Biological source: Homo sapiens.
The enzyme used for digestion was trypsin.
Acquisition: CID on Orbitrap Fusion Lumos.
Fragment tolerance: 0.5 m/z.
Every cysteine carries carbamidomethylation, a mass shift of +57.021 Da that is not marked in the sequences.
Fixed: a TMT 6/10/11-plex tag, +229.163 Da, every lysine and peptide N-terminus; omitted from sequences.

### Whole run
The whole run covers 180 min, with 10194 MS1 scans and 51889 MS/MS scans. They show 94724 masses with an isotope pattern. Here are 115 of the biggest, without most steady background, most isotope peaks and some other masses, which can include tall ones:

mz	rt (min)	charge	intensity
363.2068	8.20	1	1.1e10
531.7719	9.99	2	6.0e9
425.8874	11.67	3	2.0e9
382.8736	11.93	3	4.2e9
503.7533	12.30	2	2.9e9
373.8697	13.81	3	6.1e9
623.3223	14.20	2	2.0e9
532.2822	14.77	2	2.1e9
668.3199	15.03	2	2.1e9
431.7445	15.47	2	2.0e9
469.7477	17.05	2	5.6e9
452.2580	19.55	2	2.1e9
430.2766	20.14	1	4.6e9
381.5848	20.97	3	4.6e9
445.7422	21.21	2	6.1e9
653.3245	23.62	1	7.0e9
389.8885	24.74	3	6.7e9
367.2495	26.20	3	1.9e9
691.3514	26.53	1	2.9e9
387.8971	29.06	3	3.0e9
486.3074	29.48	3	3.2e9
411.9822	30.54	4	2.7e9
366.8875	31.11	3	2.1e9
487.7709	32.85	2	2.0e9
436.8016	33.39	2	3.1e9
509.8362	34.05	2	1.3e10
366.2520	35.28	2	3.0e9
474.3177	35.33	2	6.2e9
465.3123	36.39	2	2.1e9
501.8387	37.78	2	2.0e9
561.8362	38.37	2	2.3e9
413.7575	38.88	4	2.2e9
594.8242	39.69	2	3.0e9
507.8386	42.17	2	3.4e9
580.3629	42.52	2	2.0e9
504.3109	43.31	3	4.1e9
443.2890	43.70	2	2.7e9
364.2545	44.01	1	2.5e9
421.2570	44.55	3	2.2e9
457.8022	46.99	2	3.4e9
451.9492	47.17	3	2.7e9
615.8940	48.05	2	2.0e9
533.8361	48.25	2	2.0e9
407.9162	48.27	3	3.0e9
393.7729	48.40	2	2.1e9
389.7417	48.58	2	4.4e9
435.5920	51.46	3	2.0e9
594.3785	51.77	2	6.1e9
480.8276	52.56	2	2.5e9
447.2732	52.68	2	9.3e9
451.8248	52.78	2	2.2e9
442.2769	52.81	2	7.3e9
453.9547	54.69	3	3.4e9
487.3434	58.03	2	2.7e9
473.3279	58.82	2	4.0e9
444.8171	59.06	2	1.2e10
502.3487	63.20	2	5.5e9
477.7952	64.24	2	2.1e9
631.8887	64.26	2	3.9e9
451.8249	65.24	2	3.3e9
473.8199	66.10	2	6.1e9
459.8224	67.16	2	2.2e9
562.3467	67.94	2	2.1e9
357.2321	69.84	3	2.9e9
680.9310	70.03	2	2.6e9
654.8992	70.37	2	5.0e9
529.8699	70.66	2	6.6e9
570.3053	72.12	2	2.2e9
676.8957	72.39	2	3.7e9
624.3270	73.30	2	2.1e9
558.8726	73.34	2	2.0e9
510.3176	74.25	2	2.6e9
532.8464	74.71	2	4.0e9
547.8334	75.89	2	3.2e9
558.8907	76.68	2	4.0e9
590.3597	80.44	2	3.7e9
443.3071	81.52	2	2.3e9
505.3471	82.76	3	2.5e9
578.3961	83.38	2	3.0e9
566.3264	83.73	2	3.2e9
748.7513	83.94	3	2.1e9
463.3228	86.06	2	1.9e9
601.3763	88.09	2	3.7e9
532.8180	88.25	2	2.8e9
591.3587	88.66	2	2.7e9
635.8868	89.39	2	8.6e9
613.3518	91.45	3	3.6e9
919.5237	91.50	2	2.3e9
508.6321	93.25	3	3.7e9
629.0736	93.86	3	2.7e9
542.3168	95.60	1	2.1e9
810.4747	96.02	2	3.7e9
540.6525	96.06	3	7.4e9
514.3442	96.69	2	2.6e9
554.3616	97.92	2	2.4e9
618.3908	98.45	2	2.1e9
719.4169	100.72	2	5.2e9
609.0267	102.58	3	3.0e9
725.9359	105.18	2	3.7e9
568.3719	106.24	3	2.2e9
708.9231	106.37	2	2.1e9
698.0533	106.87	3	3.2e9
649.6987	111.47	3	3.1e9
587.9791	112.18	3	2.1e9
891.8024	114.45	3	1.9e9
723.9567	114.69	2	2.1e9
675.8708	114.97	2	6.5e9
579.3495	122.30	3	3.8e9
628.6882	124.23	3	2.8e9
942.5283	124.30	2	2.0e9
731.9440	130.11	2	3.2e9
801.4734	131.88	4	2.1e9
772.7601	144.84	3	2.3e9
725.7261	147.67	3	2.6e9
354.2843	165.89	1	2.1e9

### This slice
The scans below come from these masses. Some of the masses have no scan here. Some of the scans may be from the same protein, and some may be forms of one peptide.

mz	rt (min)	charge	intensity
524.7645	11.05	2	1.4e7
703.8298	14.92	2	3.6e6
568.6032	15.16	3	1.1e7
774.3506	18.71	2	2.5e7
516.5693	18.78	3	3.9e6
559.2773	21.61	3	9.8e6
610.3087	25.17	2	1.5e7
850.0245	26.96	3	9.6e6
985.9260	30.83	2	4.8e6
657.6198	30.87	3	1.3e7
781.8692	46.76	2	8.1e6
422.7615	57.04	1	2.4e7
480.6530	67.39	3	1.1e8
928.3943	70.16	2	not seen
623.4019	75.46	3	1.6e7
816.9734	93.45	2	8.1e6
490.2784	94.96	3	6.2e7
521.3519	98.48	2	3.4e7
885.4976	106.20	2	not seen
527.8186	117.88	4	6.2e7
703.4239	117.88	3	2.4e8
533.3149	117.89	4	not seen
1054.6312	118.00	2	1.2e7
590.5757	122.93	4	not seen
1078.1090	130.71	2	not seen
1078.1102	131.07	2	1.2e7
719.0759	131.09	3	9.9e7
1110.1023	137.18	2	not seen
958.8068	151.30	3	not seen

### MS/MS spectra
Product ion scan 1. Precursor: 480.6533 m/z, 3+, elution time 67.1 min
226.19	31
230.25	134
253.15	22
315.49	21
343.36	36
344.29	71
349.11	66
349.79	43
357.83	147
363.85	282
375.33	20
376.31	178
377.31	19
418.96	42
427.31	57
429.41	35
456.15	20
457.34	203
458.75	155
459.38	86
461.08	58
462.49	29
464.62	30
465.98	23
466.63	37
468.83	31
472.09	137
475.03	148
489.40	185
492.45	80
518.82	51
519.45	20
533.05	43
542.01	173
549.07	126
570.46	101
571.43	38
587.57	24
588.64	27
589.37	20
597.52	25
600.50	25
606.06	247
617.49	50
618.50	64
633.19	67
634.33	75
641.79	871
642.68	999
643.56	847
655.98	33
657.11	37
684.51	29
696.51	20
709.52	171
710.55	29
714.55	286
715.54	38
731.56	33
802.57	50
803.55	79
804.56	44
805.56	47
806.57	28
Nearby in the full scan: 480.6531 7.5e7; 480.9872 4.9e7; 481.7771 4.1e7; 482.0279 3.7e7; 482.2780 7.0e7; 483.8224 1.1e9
Peak assignments:
| m/z | ion |
|---|---|
| 376.31 | y1+ +K |
| 489.40 | y2+ +L |
| 617.49 | y3+ +Q |
| 714.55 | y4+ +P |
| 357.83 | y4++ |
| 492.45 | y6++ +IR |
| 549.07 | y7++ +I |
| 344.29 | b1+ +N |
| 457.34 | b2+ +I |
| 570.46 | b3+ +I |
| 363.85 | b4++ +R |
| 709.52 | b4-NH3+ |
| 805.56 | b5-H2O+ |
| 429.41 | a2+ |
| 475.03 | p-H2O+++ |
| 377.31 | y1+ M+1 |
| 571.43 | b3+ M+1 |
| 710.55 | b4-NH3+ M+1 |
| 715.54 | y4+ M+1 |
Peptide: NIIRPQLK (confidence 99%)
Protein: Exosome complex component 10 (EXOSC10, Q01780)

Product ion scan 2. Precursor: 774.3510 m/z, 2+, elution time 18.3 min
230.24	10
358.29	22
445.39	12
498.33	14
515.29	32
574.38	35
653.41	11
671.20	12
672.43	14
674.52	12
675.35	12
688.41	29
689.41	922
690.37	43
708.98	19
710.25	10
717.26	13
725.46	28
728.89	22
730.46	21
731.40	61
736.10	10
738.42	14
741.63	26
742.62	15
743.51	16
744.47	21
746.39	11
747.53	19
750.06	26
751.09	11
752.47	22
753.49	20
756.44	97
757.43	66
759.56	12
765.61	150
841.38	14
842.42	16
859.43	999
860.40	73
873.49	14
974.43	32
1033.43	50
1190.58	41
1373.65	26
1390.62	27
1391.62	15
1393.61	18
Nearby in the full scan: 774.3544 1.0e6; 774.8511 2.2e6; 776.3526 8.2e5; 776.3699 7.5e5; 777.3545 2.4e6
Peak assignments:
| m/z | ion |
|---|---|
| 515.29 | y4+ |
| 859.43 | y7+ +PSC |
| 974.43 | y8+ +D |
| 1190.58 | y10+ +SE |
| 358.29 | b1+ +Q |
| 574.38 | b3+ +SE |
| 689.41 | b4+ +D |
| 873.49 | b6+ +PS |
| 1033.43 | b7+ +C |
| 1373.65 | b10+ +PNE |
| 744.47 | y6-H2O+ |
| 765.61 | p-H2O++ |
| 690.37 | b4+ M+1 |
| 860.40 | y7+ M+1 |
Peptide: QSEDPSCPNER (confidence 99%)
Protein: Anoctamin-6 (ANO6, Q4KMQ2)

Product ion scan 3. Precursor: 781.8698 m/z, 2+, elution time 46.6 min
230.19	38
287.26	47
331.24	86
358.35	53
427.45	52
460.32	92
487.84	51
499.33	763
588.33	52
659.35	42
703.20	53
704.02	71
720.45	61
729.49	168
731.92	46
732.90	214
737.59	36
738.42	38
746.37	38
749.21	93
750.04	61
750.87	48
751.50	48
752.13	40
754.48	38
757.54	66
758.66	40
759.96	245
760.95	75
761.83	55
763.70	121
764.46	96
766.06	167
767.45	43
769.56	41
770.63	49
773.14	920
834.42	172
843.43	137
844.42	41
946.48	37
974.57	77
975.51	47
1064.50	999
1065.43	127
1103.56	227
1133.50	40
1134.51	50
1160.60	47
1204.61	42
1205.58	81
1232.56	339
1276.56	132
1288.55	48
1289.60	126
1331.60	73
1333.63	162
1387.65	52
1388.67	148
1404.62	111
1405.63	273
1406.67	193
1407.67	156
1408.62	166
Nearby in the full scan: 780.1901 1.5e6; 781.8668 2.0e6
Peak assignments:
| m/z | ion |
|---|---|
| 331.24 | y3+ +VGR |
| 460.32 | y4+ +E |
| 720.45 | y6+ +ME |
| 834.42 | y7+ +N |
| 1064.50 | y9+ +TE |
| 1276.56 | y11+ +PD |
| 287.26 | b1+ +G |
| 499.33 | b3+ +PD |
| 729.49 | b5+ +TE |
| 843.43 | b6+ +N |
| 974.57 | b7+ +M |
| 1103.56 | b8+ +E |
| 1232.56 | b9+ +E |
| 1331.60 | b10+ +V |
| 1388.67 | b11+ +G |
| 1204.61 | a9+ |
| 773.14 | p-H2O++ |
| 844.42 | b6+ M+1 |
| 975.51 | b7+ M+1 |
| 1065.43 | y9+ M+1 |
Peptide: GPDTENMEEVGR (confidence 99%)
Protein: Multiple epidermal growth factor-like domains protein 8 (MEGF8, Q7Z7M0)

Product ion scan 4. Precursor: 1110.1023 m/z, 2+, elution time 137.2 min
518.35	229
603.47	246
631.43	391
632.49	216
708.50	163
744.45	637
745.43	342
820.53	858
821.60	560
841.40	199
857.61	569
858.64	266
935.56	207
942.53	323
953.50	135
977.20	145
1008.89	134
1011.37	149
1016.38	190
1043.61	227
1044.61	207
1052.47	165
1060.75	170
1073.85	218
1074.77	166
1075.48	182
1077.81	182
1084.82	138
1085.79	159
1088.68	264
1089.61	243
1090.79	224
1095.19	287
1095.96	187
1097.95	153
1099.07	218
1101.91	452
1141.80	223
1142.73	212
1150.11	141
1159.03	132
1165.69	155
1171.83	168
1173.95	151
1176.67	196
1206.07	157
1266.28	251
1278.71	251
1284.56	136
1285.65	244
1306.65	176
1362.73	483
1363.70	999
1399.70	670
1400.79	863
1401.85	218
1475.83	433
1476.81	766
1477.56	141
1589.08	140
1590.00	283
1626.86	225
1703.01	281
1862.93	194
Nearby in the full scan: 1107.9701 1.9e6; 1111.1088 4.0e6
Peak assignments:
| m/z | ion |
|---|---|
| 820.53 | y6+ |
| 935.56 | y7+ +D |
| 1176.67 | y9+ +QI |
| 1362.73 | y11+ +GE |
| 1475.83 | y12+ +L |
| 518.35 | b2+ +QC |
| 631.43 | b3+ +L |
| 744.45 | b4+ +I |
| 857.61 | b5+ +L |
| 1043.61 | b7+ +GE |
| 1171.83 | b8+ +Q |
| 1399.70 | b10+ +ID |
| 603.47 | a3+ |
| 632.49 | b3+ M+1 |
| 745.43 | b4+ M+1 |
| 821.60 | y6+ M+1 |
| 858.64 | b5+ M+1 |
Peptide: QCLILGEQIDLLQQYR (confidence 99%)
Protein: Structural maintenance of chromosomes flexible hinge domain-containing protein 1 (SMCHD1, A6NHR9)

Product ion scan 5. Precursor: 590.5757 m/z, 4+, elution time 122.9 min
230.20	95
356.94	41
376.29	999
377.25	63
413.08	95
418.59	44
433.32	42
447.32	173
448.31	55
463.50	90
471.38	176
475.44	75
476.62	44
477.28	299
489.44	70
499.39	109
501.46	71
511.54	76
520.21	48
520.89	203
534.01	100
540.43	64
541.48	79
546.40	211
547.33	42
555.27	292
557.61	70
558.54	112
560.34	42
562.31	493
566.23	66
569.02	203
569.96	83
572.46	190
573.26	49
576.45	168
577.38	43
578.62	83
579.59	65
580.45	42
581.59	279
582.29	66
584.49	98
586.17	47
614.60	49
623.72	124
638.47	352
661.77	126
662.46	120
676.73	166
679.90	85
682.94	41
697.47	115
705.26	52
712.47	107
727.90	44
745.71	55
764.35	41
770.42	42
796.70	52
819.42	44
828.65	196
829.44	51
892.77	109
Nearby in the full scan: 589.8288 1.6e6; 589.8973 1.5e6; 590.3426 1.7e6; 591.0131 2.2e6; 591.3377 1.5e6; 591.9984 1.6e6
Peak assignments:
| m/z | ion |
|---|---|
| 376.29 | y1+ +K |
| 447.32 | y2+ +A |
| 576.45 | y3+ +E |
| 623.72 | y8++ |
| 679.90 | y9++ +L |
| 572.46 | y12+++ +DQL |
| 682.94 | b9++ |
| 828.65 | b11++ +YQ |
| 892.77 | b12++ +Q |
| 377.25 | y1+ M+1 |
| 448.31 | y2+ M+1 |
| 577.38 | y3+ M+1 |
Peptide: QTWDQLLLHYQQEAK (confidence 99%)
Protein: Kinetochore-associated protein DSN1 homolog (DSN1, Q9H410)

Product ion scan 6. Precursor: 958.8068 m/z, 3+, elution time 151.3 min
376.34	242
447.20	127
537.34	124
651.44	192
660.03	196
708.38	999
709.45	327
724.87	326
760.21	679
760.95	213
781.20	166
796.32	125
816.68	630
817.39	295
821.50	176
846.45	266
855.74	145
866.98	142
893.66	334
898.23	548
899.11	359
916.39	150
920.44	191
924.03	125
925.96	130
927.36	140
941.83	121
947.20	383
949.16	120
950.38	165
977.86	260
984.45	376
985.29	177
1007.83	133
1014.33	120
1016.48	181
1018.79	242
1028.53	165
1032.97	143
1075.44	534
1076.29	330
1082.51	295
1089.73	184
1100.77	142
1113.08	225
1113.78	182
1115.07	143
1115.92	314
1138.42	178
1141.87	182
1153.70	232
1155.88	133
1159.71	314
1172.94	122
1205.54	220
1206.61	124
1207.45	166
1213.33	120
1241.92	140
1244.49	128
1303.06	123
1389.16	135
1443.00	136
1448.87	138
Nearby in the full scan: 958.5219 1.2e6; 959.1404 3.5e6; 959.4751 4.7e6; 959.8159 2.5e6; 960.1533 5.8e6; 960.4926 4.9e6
Peak assignments:
| m/z | ion |
|---|---|
| 376.34 | y1+ +K |
| 651.44 | y3+ +DC |
| 708.38 | y4+ +G |
| 821.50 | y5+ +L |
| 846.45 | b5+ |
| 1205.54 | b8+ +MEV |
| 760.21 | b11++ +LEA |
| 816.68 | b12++ +L |
| 898.23 | b13++ +Y |
| 984.45 | b15++ +DG |
| 709.45 | y4+ M+1 |
| 1206.61 | b8+ M+1 |
Peptide: NLQTCMEVLEALYDGSLGDCK (confidence 90%)
Protein: N-alpha-acetyltransferase 15, NatA auxiliary subunit (NAA15, Q9BXJ9)

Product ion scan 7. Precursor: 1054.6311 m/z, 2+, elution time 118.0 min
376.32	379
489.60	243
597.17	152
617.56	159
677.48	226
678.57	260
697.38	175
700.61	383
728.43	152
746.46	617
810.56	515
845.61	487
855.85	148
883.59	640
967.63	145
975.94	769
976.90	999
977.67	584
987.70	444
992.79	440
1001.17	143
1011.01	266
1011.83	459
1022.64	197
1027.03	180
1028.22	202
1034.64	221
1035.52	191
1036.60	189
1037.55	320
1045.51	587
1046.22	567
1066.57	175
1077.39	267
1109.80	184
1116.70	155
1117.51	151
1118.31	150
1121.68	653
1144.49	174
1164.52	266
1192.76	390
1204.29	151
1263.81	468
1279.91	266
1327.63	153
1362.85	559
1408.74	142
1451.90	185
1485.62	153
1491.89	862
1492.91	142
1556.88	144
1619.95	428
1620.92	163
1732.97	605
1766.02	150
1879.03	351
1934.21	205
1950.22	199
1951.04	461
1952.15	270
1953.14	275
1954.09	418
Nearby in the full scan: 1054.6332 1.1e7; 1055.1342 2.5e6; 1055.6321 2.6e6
Peak assignments:
| m/z | ion |
|---|---|
| 376.32 | y1+ +K |
| 489.60 | y2+ +L |
| 617.56 | y3+ +Q |
| 746.46 | y4+ +E |
| 845.61 | y5+ +V |
| 987.70 | y7+ +AA |
| 1116.70 | y8+ +E |
| 1279.91 | y9+ +Y |
| 1408.74 | y10+ +E |
| 1766.02 | y11+ +K |
| 883.59 | y11++ |
| 700.61 | b2+ +LK |
| 992.79 | b4+ +EY |
| 1121.68 | b5+ +E |
| 1192.76 | b6+ +A |
| 597.17 | b6++ |
| 1263.81 | b7+ +A |
| 1362.85 | b8+ +V |
| 1491.89 | b9+ +E |
| 1619.95 | b10+ +Q |
| 810.56 | b10++ |
| 1732.97 | b11+ +L |
| 728.43 | y4-H2O+ |
| 1045.51 | p-H2O++ |
| 1492.91 | b9+ M+1 |
| 1620.92 | b10+ M+1 |
Peptide: LKEYEAAVEQLK (confidence 99%)
Protein: ATPase family AAA domain-containing protein 3A (ATAD3A, Q9NVI7) (or a close relative)

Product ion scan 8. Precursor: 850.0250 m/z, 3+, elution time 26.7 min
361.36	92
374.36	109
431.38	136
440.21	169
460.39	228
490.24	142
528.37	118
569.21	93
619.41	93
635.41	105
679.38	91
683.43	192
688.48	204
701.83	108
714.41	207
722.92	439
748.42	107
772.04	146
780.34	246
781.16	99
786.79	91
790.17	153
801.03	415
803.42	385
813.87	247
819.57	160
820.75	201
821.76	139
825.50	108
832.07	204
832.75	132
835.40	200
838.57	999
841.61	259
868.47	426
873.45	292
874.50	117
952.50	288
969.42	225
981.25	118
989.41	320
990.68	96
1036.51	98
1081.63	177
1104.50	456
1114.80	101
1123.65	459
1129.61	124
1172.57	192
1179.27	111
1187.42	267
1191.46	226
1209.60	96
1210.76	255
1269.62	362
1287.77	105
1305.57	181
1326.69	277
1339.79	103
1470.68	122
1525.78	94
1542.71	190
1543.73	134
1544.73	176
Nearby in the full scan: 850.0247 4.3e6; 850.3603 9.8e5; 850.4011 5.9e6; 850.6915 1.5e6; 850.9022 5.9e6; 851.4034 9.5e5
Peak assignments:
| m/z | ion |
|---|---|
| 440.21 | y3+ +HQR |
| 569.21 | y4+ +E |
| 683.43 | y5+ +N |
| 868.47 | y7+ +GQ |
| 969.42 | y8+ +T |
| 1129.61 | y9+ +C |
| 679.38 | y11++ +NN |
| 722.92 | y12++ +S |
| 780.34 | y13++ +D |
| 873.45 | y15++ +AD |
| 460.39 | b2+ +TE |
| 688.48 | b4+ +PM |
| 803.42 | b5+ +D |
| 989.41 | b7+ +AD |
| 1104.50 | b8+ +D |
| 1191.46 | b9+ +S |
| 1305.57 | b10+ +N |
| 990.68 | b16++ |
| 1123.65 | b18++ +EH |
| 1187.42 | b19++ +Q |
| 952.50 | y8-NH3+ |
| 832.07 | b13-H2O++ |
Peptide: TEPMDADDSNNCTGQNEHQR (confidence 99%)
Protein: Mediator of RNA polymerase II transcription subunit 7 (MED7, O43513)

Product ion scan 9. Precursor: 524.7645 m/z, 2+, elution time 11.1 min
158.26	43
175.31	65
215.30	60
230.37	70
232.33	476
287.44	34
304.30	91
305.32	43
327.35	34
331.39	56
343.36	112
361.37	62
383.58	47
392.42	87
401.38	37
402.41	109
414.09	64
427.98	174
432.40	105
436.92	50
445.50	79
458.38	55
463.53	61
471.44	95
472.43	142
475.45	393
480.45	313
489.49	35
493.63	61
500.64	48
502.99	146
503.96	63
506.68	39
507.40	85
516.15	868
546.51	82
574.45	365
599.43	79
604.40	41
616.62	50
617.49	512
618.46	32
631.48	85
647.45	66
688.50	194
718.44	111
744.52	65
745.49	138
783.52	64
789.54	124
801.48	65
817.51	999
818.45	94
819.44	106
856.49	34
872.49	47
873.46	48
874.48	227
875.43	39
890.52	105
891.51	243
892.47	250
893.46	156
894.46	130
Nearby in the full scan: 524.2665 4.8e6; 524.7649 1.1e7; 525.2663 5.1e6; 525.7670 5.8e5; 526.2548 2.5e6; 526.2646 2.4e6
Peak assignments:
| m/z | ion |
|---|---|
| 175.31 | y1+ +R |
| 232.33 | y2+ +G |
| 361.37 | y3+ +E |
| 475.45 | y5+ +GG |
| 604.40 | y6+ +E |
| 718.44 | y7+ +N |
| 331.39 | b1+ +T |
| 445.50 | b2+ +N |
| 574.45 | b3+ +E |
| 631.48 | b4+ +G |
| 688.50 | b5+ +G |
| 817.51 | b6+ +E |
| 874.48 | b7+ +G |
| 158.26 | y1-NH3+ |
| 215.30 | y2-NH3+ |
| 343.36 | y3-H2O+ |
| 401.38 | y4-NH3+ |
| 458.38 | y5-NH3+ |
| 856.49 | b7-H2O+ |
| 546.51 | a3+ |
| 789.54 | a6+ |
| 516.15 | p-H2O++ |
| 818.45 | b6+ M+1 |
| 875.43 | b7+ M+1 |
Peptide: TNEGGEGR (confidence 99%)
Protein: Histone-lysine N-methyltransferase SETDB1 (SETDB1, Q15047)

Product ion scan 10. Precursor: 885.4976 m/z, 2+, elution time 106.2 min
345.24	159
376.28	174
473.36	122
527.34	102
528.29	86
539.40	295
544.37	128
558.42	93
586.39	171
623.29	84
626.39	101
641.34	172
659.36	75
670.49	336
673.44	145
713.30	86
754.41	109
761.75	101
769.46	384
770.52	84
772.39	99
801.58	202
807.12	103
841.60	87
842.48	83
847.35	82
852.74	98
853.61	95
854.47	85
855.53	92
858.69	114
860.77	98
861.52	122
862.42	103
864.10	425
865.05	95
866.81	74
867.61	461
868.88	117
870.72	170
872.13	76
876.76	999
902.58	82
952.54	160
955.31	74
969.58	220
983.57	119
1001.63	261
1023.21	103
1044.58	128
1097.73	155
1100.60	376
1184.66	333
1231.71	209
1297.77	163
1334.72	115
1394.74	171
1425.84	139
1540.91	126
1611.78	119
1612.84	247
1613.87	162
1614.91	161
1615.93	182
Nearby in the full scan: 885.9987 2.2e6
Peak assignments:
| m/z | ion |
|---|---|
| 376.28 | y1+ +K |
| 539.40 | y2+ +Y |
| 670.49 | y3+ +M |
| 769.46 | y4+ +V |
| 969.58 | y6+ +SI |
| 1097.73 | y7+ +Q |
| 1184.66 | y8+ +S |
| 1297.77 | y9+ +L |
| 1425.84 | y10+ +Q |
| 345.24 | b1+ +D |
| 473.36 | b2+ +Q |
| 586.39 | b3+ +L |
| 673.44 | b4+ +S |
| 801.58 | b5+ +Q |
| 1001.63 | b7+ +SI |
| 1100.60 | b8+ +V |
| 1231.71 | b9+ +M |
| 1394.74 | b10+ +Y |
| 952.54 | y6-NH3+ |
| 983.57 | b7-H2O+ |
| 558.42 | a3+ |
| 876.76 | p-H2O++ |
| 770.52 | y4+ M+1 |
Peptide: DQLSQSIVMYK (confidence 99%)
Protein: Structural maintenance of chromosomes flexible hinge domain-containing protein 1 (SMCHD1, A6NHR9)

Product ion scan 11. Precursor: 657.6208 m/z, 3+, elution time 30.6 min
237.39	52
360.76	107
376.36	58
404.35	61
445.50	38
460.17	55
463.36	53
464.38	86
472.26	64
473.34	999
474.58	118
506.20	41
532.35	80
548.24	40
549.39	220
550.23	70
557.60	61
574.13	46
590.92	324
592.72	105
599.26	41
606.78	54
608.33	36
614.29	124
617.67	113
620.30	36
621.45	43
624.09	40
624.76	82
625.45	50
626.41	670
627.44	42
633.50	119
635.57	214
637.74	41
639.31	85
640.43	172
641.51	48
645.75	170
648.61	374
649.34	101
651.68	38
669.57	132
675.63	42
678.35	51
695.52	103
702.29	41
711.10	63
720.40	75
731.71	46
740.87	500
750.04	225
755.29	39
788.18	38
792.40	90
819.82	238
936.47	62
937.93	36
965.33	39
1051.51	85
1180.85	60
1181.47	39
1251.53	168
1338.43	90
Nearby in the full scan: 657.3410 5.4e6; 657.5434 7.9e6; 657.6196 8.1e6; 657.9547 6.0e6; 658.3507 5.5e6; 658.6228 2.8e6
Peak assignments:
| m/z | ion |
|---|---|
| 376.36 | y1+ +K |
| 473.34 | y2+ +P |
| 237.39 | y2++ |
| 633.50 | y3+ +C |
| 720.40 | y4+ +S |
| 360.76 | y4++ |
| 620.30 | b3+ +DDC |
| 792.40 | b5+ +GD |
| 936.47 | b7+ +GS |
| 1051.51 | b8+ +D |
| 1251.53 | b10+ +EA |
| 626.41 | b10++ |
| 1338.43 | b11+ +S |
| 750.04 | b12++ +C |
| 740.87 | b12-H2O++ |
| 649.34 | a4+ |
Peptide: DDCGDGSDEASCPK (confidence 99%)
Protein: Suppressor of tumorigenicity 14 protein (ST14, Q9Y5Y6)

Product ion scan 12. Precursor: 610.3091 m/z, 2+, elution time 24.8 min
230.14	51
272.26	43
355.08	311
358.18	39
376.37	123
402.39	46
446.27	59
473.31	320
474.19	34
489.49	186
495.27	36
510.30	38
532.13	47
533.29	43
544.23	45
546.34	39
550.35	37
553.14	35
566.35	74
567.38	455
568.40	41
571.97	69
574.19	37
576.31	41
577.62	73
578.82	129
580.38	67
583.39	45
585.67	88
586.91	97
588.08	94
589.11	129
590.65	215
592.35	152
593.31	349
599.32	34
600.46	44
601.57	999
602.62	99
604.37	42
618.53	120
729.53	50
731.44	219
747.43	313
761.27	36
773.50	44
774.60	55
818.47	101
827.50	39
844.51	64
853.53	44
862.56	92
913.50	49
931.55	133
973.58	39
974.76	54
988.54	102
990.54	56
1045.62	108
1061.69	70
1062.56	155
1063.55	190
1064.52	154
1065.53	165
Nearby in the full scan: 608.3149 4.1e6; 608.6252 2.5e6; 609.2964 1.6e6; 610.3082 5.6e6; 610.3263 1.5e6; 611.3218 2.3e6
Peak assignments:
| m/z | ion |
|---|---|
| 402.39 | y4+ |
| 489.49 | y5+ +S |
| 618.53 | y6+ +E |
| 747.43 | y7+ +E |
| 862.56 | y8+ +D |
| 358.18 | b1+ +Q |
| 473.31 | b2+ +D |
| 731.44 | b4+ +EE |
| 818.47 | b5+ +S |
| 931.55 | b6+ +L |
| 988.54 | b7+ +G |
| 1045.62 | b8+ +G |
| 272.26 | y3-NH3+ |
| 600.46 | y6-H2O+ |
| 729.53 | y7-H2O+ |
| 844.51 | y8-H2O+ |
| 913.50 | b6-H2O+ |
| 601.57 | p-H2O++ |
| 474.19 | b2+ M+1 |
Peptide: QDEESLGGR (confidence 99%)
Protein: Integrator complex subunit 2 (INTS2, Q9H0H0)

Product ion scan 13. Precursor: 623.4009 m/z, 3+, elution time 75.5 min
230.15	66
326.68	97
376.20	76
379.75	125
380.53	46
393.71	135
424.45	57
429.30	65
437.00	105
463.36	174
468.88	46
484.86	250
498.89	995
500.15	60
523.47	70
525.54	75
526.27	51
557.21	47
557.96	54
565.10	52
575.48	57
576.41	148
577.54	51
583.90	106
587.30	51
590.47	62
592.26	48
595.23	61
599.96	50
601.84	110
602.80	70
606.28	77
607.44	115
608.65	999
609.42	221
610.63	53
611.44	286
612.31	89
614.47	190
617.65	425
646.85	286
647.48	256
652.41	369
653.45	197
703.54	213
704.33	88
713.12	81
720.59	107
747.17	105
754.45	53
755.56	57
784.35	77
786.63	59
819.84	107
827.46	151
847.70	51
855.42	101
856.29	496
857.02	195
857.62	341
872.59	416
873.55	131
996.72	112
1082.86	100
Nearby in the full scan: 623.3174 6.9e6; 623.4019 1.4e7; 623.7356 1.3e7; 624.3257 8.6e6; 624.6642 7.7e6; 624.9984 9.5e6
Peak assignments:
| m/z | ion |
|---|---|
| 376.20 | y1+ +K |
| 463.36 | y2+ +S |
| 576.41 | y3+ +L |
| 647.48 | y4+ +A |
| 872.59 | y6+ +PQ |
| 437.00 | y6++ |
| 1082.86 | y8+ +PL |
| 720.59 | y9++ +K |
| 429.30 | b2+ +AQ |
| 786.63 | b3+ +K |
| 393.71 | b3++ |
| 996.72 | b5+ +PL |
| 498.89 | b5++ |
| 611.44 | b7++ +PQ |
| 646.85 | b8++ +A |
| 703.54 | b9++ +L |
| 747.17 | b10++ +S |
| 617.65 | p-H2O+++ |
| 577.54 | y3+ M+1 |
| 873.55 | y6+ M+1 |
Peptide: AQKPLPQALSK (confidence 99%)
Protein: Exosome complex component 10 (EXOSC10, Q01780)

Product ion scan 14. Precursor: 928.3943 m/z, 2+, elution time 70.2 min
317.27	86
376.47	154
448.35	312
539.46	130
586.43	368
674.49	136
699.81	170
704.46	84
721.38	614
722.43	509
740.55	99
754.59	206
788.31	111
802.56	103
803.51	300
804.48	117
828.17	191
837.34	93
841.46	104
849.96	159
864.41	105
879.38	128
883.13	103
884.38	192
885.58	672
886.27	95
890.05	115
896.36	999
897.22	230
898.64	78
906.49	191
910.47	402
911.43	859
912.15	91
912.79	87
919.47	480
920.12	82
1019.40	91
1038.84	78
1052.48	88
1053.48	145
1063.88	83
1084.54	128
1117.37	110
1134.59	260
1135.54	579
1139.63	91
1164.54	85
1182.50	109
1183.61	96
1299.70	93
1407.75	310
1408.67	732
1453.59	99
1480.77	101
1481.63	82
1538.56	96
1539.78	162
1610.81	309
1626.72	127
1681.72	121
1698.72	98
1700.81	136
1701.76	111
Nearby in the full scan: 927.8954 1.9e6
Peak assignments:
| m/z | ion |
|---|---|
| 721.38 | y5+ |
| 1052.48 | y8+ +SED |
| 1407.75 | y11+ +PEE |
| 1538.56 | y12+ +M |
| 317.27 | b1+ +S |
| 448.35 | b2+ +M |
| 674.49 | b4+ +PE |
| 803.51 | b5+ +E |
| 1019.40 | b7+ +SE |
| 1134.59 | b8+ +D |
| 1480.77 | b10+ +CW |
| 1164.54 | y9-NH3+ |
| 704.46 | y11++ or y5-NH3+ |
| 804.48 | b5+ M+1 |
| 1481.63 | b10+ M+1 |
Peptide: SMPEESEDCWEAR as its M+1 isotope (confidence 99%)
Protein: Coiled-coil domain-containing protein 102A (CCDC102A, Q96A19)

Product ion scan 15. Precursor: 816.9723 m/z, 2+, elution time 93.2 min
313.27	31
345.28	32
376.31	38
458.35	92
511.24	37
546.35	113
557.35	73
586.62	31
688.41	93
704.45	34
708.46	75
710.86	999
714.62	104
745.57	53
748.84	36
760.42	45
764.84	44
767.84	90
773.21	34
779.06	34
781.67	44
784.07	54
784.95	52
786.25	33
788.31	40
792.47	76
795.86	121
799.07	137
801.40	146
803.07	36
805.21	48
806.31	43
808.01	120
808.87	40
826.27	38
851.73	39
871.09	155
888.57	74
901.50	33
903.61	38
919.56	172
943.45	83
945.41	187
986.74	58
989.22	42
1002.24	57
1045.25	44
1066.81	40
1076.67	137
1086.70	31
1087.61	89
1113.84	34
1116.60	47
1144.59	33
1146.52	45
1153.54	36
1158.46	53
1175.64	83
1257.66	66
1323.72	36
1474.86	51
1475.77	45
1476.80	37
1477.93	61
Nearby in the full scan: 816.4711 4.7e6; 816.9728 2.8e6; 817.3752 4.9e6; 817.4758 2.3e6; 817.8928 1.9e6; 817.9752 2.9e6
Peak assignments:
| m/z | ion |
|---|---|
| 376.31 | y1+ +K |
| 714.62 | y4+ +PQL |
| 801.40 | y5+ +S |
| 888.57 | y6+ +S |
| 945.41 | y7+ +G |
| 1076.67 | y8+ +M |
| 1175.64 | y9+ +V |
| 345.28 | b1+ +D |
| 458.35 | b2+ +L |
| 557.35 | b3+ +V |
| 688.41 | b4+ +M |
| 745.57 | b5+ +G |
| 919.56 | b7+ +SS |
| 1144.59 | b9+ +PQ |
| 1257.66 | b10+ +L |
| 901.50 | b7-H2O+ |
| 1116.60 | a9+ |
| 808.01 | p-H2O++ |
Peptide: DLVMGSSPQLK (confidence 99%)
Protein: Ankyrin repeat domain-containing protein SOWAHC (SOWAHC, Q53LP3)

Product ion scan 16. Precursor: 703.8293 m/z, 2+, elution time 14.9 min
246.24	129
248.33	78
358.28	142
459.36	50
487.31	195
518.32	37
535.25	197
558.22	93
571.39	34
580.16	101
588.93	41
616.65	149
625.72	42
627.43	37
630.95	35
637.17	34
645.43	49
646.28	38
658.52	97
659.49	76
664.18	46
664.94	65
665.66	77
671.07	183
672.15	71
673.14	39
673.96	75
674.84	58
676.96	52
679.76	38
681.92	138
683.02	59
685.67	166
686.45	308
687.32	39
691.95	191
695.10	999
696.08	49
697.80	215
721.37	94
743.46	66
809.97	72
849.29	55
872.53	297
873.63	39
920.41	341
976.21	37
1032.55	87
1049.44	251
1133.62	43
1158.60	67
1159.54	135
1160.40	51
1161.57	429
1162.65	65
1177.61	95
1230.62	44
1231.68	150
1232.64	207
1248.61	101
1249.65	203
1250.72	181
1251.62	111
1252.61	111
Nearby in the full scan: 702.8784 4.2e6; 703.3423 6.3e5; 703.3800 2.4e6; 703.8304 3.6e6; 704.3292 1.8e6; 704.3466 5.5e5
Peak assignments:
| m/z | ion |
|---|---|
| 246.24 | y2+ +AR |
| 535.25 | y4+ +CE |
| 721.37 | y6+ +GE |
| 920.41 | y8+ +AQ |
| 1049.44 | y9+ +E |
| 358.28 | b1+ +Q |
| 487.31 | b2+ +E |
| 558.22 | b3+ +A |
| 686.45 | b4+ +Q |
| 743.46 | b5+ +G |
| 872.53 | b6+ +E |
| 1032.55 | b7+ +C |
| 1161.57 | b8+ +E |
| 1232.64 | b9+ +A |
| 518.32 | y4-NH3+ |
| 459.36 | a2+ |
| 658.52 | a4+ |
| 1133.62 | a8+ |
| 695.10 | p-H2O++ |
| 687.32 | b4+ M+1 |
| 873.63 | b6+ M+1 |
| 1162.65 | b8+ M+1 |
Peptide: QEAQGECEAR (confidence 99%)
Protein: Coiled-coil domain-containing protein 102A (CCDC102A, Q96A19)

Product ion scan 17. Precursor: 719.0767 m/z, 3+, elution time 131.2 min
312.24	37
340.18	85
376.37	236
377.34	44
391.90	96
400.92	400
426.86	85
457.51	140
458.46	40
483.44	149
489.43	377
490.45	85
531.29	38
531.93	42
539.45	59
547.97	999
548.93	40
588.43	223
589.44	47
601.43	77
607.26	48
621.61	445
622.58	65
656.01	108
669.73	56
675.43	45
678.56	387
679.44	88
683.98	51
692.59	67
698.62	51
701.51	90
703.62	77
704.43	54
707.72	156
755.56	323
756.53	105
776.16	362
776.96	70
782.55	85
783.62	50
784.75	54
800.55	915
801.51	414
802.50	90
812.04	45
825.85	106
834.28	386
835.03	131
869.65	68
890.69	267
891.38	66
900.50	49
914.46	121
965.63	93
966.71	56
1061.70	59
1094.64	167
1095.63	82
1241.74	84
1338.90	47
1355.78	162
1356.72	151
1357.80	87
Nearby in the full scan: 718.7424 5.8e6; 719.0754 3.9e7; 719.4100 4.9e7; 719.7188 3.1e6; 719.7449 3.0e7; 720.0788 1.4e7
Peak assignments:
| m/z | ion |
|---|---|
| 376.37 | y1+ +K |
| 489.43 | y2+ +L |
| 588.43 | y3+ +V |
| 703.62 | y4+ +D |
| 800.55 | y5+ +P |
| 400.92 | y5++ |
| 914.46 | y6+ +N |
| 1061.70 | y7+ +F |
| 531.29 | y7++ |
| 755.56 | b5+ |
| 426.86 | b6++ +P |
| 965.63 | b7+ +L |
| 483.44 | b7++ |
| 1094.64 | b8+ +E |
| 547.97 | b8++ |
| 1241.74 | b9+ +F |
| 621.61 | b9++ |
| 1355.78 | b10+ +N |
| 678.56 | b10++ |
| 834.28 | b13++ +PDV |
| 890.69 | b14++ +L |
| 782.55 | y5-H2O+ |
| 377.34 | y1+ M+1 |
| 490.45 | y2+ M+1 |
| 589.44 | y3+ M+1 |
| 756.53 | b5+ M+1 |
| 966.71 | b7+ M+1 |
| 1095.63 | b8+ M+1 |
| 1356.72 | b10+ M+1 |
Peptide: NLPSNPLEFNPDVLK (confidence 99%)
Protein: Isoform 6 of Extended synaptotagmin-2 (ESYT2, A0FGR8-6)

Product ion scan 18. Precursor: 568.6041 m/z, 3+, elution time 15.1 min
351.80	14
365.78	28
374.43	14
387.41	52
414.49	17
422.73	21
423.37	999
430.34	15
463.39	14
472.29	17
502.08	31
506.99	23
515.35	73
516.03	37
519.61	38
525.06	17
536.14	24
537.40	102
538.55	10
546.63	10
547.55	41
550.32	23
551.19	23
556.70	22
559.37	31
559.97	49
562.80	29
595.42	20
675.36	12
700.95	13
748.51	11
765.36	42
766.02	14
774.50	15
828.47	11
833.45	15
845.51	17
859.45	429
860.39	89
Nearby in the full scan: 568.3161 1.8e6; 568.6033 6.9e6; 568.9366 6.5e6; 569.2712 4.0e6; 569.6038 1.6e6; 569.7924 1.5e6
Peak assignments:
| m/z | ion |
|---|---|
| 859.45 | y7+ |
| 365.78 | b4++ |
| 423.37 | b5++ +D |
| 765.36 | b11++ |
| 562.80 | p-H2O+++ |
| 860.39 | y7+ M+1 |
Peptide: RQSEDPSCPNER (confidence 98%)
Protein: Anoctamin-6 (ANO6, Q4KMQ2)

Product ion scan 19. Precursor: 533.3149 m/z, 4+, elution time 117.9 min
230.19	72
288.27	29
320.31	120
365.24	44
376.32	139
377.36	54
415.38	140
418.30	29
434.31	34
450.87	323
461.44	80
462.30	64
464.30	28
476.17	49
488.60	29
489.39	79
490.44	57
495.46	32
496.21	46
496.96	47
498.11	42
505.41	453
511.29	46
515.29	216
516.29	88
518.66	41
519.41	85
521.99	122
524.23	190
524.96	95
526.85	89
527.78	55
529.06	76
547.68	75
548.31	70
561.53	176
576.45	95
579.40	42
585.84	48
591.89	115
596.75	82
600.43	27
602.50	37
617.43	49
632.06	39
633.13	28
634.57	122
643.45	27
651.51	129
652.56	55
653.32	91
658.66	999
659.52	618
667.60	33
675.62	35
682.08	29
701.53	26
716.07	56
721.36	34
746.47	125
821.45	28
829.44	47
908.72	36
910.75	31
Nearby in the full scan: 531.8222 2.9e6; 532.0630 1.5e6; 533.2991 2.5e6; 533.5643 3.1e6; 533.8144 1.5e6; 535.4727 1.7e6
Relative to scan 7, this peptide measures about 21.98 Da heavier. Shared peaks include that scan's y1+, y2+ and y3+. Shifted by that mass, divided by the ion's charge: scan 7's b10++ to 821.45.
Peak assignments:
| m/z | ion |
|---|---|
| 376.32 | y1+ +K |
| 489.39 | y2+ +L |
| 617.43 | y3+ +Q |
| 505.41 | y7++ |
| 651.51 | y9++ +YE |
| 716.07 | y10++ +E |
| 829.44 | b3+ +LKE |
| 415.38 | b3++ |
| 682.08 | b8++ |
| 821.45 | b10++ +E(na)Q |
| 561.53 | b5++ or y8-NH3++ |
| 596.75 | b6++ or y11+++ |
Peptide: LKEYEAAVEQLK with a sodium ion in place of a proton (+21.982 Da); the site is not settled (confidence 90%)
Protein: ATPase family AAA domain-containing protein 3A (ATAD3A, Q9NVI7) (or a close relative)

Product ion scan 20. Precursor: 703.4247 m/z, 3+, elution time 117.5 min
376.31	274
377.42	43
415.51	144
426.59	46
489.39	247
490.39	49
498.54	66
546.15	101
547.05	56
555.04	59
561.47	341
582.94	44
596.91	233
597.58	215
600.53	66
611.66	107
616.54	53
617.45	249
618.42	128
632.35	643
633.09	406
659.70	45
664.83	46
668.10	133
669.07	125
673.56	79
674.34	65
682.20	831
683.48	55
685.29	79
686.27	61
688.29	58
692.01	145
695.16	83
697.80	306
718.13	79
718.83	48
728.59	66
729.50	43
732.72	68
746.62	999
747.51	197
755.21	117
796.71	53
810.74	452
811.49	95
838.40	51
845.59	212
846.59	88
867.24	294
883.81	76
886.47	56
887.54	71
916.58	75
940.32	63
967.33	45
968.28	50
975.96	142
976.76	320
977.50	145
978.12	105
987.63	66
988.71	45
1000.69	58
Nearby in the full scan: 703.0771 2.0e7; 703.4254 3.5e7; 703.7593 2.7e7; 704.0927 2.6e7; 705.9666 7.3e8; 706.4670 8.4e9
Same neutral mass as scan 7, in a different charge state. Shared peaks include that scan's b6++, b10++, y1+, y2+, y3+, y5+ and y7+.
Peak assignments:
| m/z | ion |
|---|---|
| 376.31 | y1+ +K |
| 489.39 | y2+ +L |
| 617.45 | y3+ +Q |
| 845.59 | y5+ +VE |
| 916.58 | y6+ +A |
| 987.63 | y7+ +A |
| 415.51 | b3++ +LKE |
| 561.47 | b5++ +YE |
| 596.91 | b6++ +A |
| 632.35 | b7++ +A |
| 682.20 | b8++ +V |
| 810.74 | b10++ +EQ |
| 867.24 | b11++ +L |
| 683.48 | b2-NH3+ |
| 746.62 | b9++ or y4+ |
| 697.80 | p-H2O+++ |
| 377.42 | y1+ M+1 |
| 490.39 | y2+ M+1 |
| 618.42 | y3+ M+1 |
| 846.59 | y5+ M+1 |
| 988.71 | y7+ M+1 |
Peptide: LKEYEAAVEQLK (confidence 99%)
Protein: ATPase family AAA domain-containing protein 3A (ATAD3A, Q9NVI7) (or a close relative)

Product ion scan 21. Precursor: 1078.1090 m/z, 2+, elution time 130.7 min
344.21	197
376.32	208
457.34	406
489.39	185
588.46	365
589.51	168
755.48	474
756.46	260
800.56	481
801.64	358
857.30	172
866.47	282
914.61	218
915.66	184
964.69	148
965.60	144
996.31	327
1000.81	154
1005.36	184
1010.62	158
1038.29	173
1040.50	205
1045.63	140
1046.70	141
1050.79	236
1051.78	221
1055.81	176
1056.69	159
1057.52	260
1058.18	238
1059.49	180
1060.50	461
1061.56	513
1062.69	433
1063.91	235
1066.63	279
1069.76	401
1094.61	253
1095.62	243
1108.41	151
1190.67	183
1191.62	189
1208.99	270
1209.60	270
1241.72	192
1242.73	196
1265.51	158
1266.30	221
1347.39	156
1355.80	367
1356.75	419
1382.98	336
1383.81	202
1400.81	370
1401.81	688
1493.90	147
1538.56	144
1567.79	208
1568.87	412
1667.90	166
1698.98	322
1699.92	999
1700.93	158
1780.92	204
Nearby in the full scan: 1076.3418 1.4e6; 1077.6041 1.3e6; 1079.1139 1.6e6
The same neutral mass as scan 17, at another charge. Shared peaks include scan 17's b9+, b10+, y1+, y2+, y3+, y5+, y6+ and y7+.
Peak assignments:
| m/z | ion |
|---|---|
| 376.32 | y1+ +K |
| 489.39 | y2+ +L |
| 588.46 | y3+ +V |
| 800.56 | y5+ +PD |
| 914.61 | y6+ +N |
| 1061.56 | y7+ +F |
| 1190.67 | y8+ +E |
| 1400.81 | y10+ +PL |
| 1698.98 | y13+ +PSN |
| 344.21 | b1+ +N |
| 457.34 | b2+ +L |
| 755.48 | b5+ +PSN |
| 1094.61 | b8+ +PLE |
| 1241.72 | b9+ +F |
| 1355.80 | b10+ +N |
| 1567.79 | b12+ +PD |
| 1066.63 | a8+ |
| 589.51 | y3+ M+1 |
| 756.46 | b5+ M+1 |
| 1062.69 | y7+ M+1 |
Peptide: NLPSNPLEFNPDVLK (confidence 99%)
Protein: Isoform 6 of Extended synaptotagmin-2 (ESYT2, A0FGR8-6)

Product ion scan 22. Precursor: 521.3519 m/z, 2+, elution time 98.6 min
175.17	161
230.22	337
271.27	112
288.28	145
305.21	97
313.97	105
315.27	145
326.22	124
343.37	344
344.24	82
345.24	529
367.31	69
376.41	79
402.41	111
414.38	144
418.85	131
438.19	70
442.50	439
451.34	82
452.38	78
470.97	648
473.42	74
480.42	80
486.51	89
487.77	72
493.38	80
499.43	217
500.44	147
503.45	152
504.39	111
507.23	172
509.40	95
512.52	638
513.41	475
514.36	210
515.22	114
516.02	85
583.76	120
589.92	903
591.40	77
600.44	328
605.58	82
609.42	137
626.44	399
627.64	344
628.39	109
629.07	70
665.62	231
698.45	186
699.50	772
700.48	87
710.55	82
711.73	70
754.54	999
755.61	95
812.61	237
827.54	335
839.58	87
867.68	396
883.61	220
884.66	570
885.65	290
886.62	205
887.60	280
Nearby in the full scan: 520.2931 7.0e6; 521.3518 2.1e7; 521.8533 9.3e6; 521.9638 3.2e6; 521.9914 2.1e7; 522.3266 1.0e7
Peak assignments:
| m/z | ion |
|---|---|
| 175.17 | y1+ +R |
| 288.28 | y2+ +L |
| 600.44 | y5+ +ALQ |
| 699.50 | y6+ +V |
| 343.37 | b1+ +L |
| 442.50 | b2+ +V |
| 626.44 | b4+ +AL |
| 754.54 | b5+ +Q |
| 867.68 | b6+ +L |
| 315.27 | a1+ |
| 414.38 | a2+ |
| 512.52 | p-H2O++ |
| 700.48 | y6+ M+1 |
| 755.61 | b5+ M+1 |
Peptide: LVALQLR (confidence 75%); or another sequence or form (confidence 25%)
Protein: Proteasome assembly chaperone 2 (PSMG2, Q969U7), if the peptide is right

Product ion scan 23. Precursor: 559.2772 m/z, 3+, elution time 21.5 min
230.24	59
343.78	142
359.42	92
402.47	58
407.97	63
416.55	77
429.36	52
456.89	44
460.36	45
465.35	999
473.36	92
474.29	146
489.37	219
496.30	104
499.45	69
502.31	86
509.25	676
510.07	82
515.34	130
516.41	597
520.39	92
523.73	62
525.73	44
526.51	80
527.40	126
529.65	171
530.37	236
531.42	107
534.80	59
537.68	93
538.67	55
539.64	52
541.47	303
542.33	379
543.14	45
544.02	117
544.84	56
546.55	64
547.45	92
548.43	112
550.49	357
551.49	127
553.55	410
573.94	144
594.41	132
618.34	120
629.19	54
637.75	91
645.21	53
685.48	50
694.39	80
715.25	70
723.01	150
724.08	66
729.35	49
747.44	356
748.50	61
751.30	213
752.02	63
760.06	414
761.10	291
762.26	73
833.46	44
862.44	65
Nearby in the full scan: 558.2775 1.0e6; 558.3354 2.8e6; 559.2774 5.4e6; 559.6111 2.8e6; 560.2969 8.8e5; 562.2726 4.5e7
Compared with scan 12, the neutral mass is about 456.21 Da heavier. Recurring here: that scan's y5+, y6+, y7+ and y8+.
Peak assignments:
| m/z | ion |
|---|---|
| 489.37 | y5+ |
| 618.34 | y6+ +E |
| 747.44 | y7+ +E |
| 862.44 | y8+ +D |
| 573.94 | y10++ +RQ |
| 530.37 | b3+ +NGE |
| 343.78 | b4++ +R |
| 465.35 | b6++ +QD |
| 594.41 | b8++ +EE |
| 694.39 | b10++ +SL |
| 723.01 | b11++ +G |
| 751.30 | b12++ +G |
| 502.31 | a3+ |
| 553.55 | p-H2O+++ |
| 531.42 | b3+ M+1 |
| 748.50 | y7+ M+1 |
Peptide: NGERQDEESLGGR (confidence 99%)
Protein: Integrator complex subunit 2 (INTS2, Q9H0H0)

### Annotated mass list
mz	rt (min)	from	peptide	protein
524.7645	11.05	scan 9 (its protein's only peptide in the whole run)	TNEGGEGR	SETDB1 (rests on one peptide)
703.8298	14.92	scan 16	QEAQGECEAR	CCDC102A
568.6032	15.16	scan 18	RQSEDPSCPNER	ANO6
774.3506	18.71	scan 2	QSEDPSCPNER	ANO6
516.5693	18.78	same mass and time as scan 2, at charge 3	QSEDPSCPNER	ANO6
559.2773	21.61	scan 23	NGERQDEESLGGR	INTS2
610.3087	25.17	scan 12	QDEESLGGR	INTS2
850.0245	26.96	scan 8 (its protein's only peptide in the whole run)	TEPMDADDSNNCTGQNEHQR	MED7 (rests on one peptide)
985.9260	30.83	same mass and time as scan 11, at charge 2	DDCGDGSDEASCPK	ST14
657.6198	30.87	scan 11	DDCGDGSDEASCPK	ST14
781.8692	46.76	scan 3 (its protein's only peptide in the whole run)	GPDTENMEEVGR	MEGF8 (rests on one peptide)
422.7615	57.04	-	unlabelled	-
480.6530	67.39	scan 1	NIIRPQLK	EXOSC10
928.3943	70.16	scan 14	SMPEESEDCWEAR as its M+1 isotope	CCDC102A
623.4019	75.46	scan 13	AQKPLPQALSK	EXOSC10
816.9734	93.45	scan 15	DLVMGSSPQLK	SOWAHC
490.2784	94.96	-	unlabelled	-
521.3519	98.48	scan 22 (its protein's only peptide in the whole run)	LVALQLR (uncertain)	PSMG2, if the peptide is right (rests on one peptide)
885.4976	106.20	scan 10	DQLSQSIVMYK	SMCHD1
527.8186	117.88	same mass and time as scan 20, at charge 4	LKEYEAAVEQLK	ATAD3A (or a close relative)
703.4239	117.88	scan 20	LKEYEAAVEQLK	ATAD3A (or a close relative)
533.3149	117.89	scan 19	LKEYEAAVEQLK, carrying a sodium ion in place of a proton (+21.982 Da) at an undetermined site	ATAD3A (or a close relative)
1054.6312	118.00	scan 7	LKEYEAAVEQLK	ATAD3A (or a close relative)
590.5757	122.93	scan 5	QTWDQLLLHYQQEAK	DSN1
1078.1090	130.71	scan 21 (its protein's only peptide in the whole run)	NLPSNPLEFNPDVLK	ESYT2 (rests on one peptide)
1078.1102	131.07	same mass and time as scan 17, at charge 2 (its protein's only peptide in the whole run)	NLPSNPLEFNPDVLK	ESYT2 (rests on one peptide)
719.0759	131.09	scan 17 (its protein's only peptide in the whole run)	NLPSNPLEFNPDVLK	ESYT2 (rests on one peptide)
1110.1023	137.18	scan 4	QCLILGEQIDLLQQYR	SMCHD1
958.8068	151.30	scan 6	NLQTCMEVLEALYDGSLGDCK	NAA15

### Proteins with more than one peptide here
- Scans 1 and 13: 2 peptides of Exosome complex component 10 (EXOSC10, Q01780). These scans cover residues 179-186 and 208-218 of its 885 residues.
- Scans 2 and 18: 2 peptides of Anoctamin-6 (ANO6, Q4KMQ2). These scans cover residues 254-265 of its 910 residues.
- Scans 4 and 10: 2 peptides of Structural maintenance of chromosomes flexible hinge domain-containing protein 1 (SMCHD1, A6NHR9). These scans cover residues 1631-1641 and 1898-1913 of its 2005 residues.
- Scans 12 and 23: 2 peptides of Integrator complex subunit 2 (INTS2, Q9H0H0). These scans cover residues 232-244 of its 1204 residues.
- Scans 14 and 16: 2 peptides of Coiled-coil domain-containing protein 102A (CCDC102A, Q96A19). These scans cover residues 144-153 and 206-218 of its 550 residues.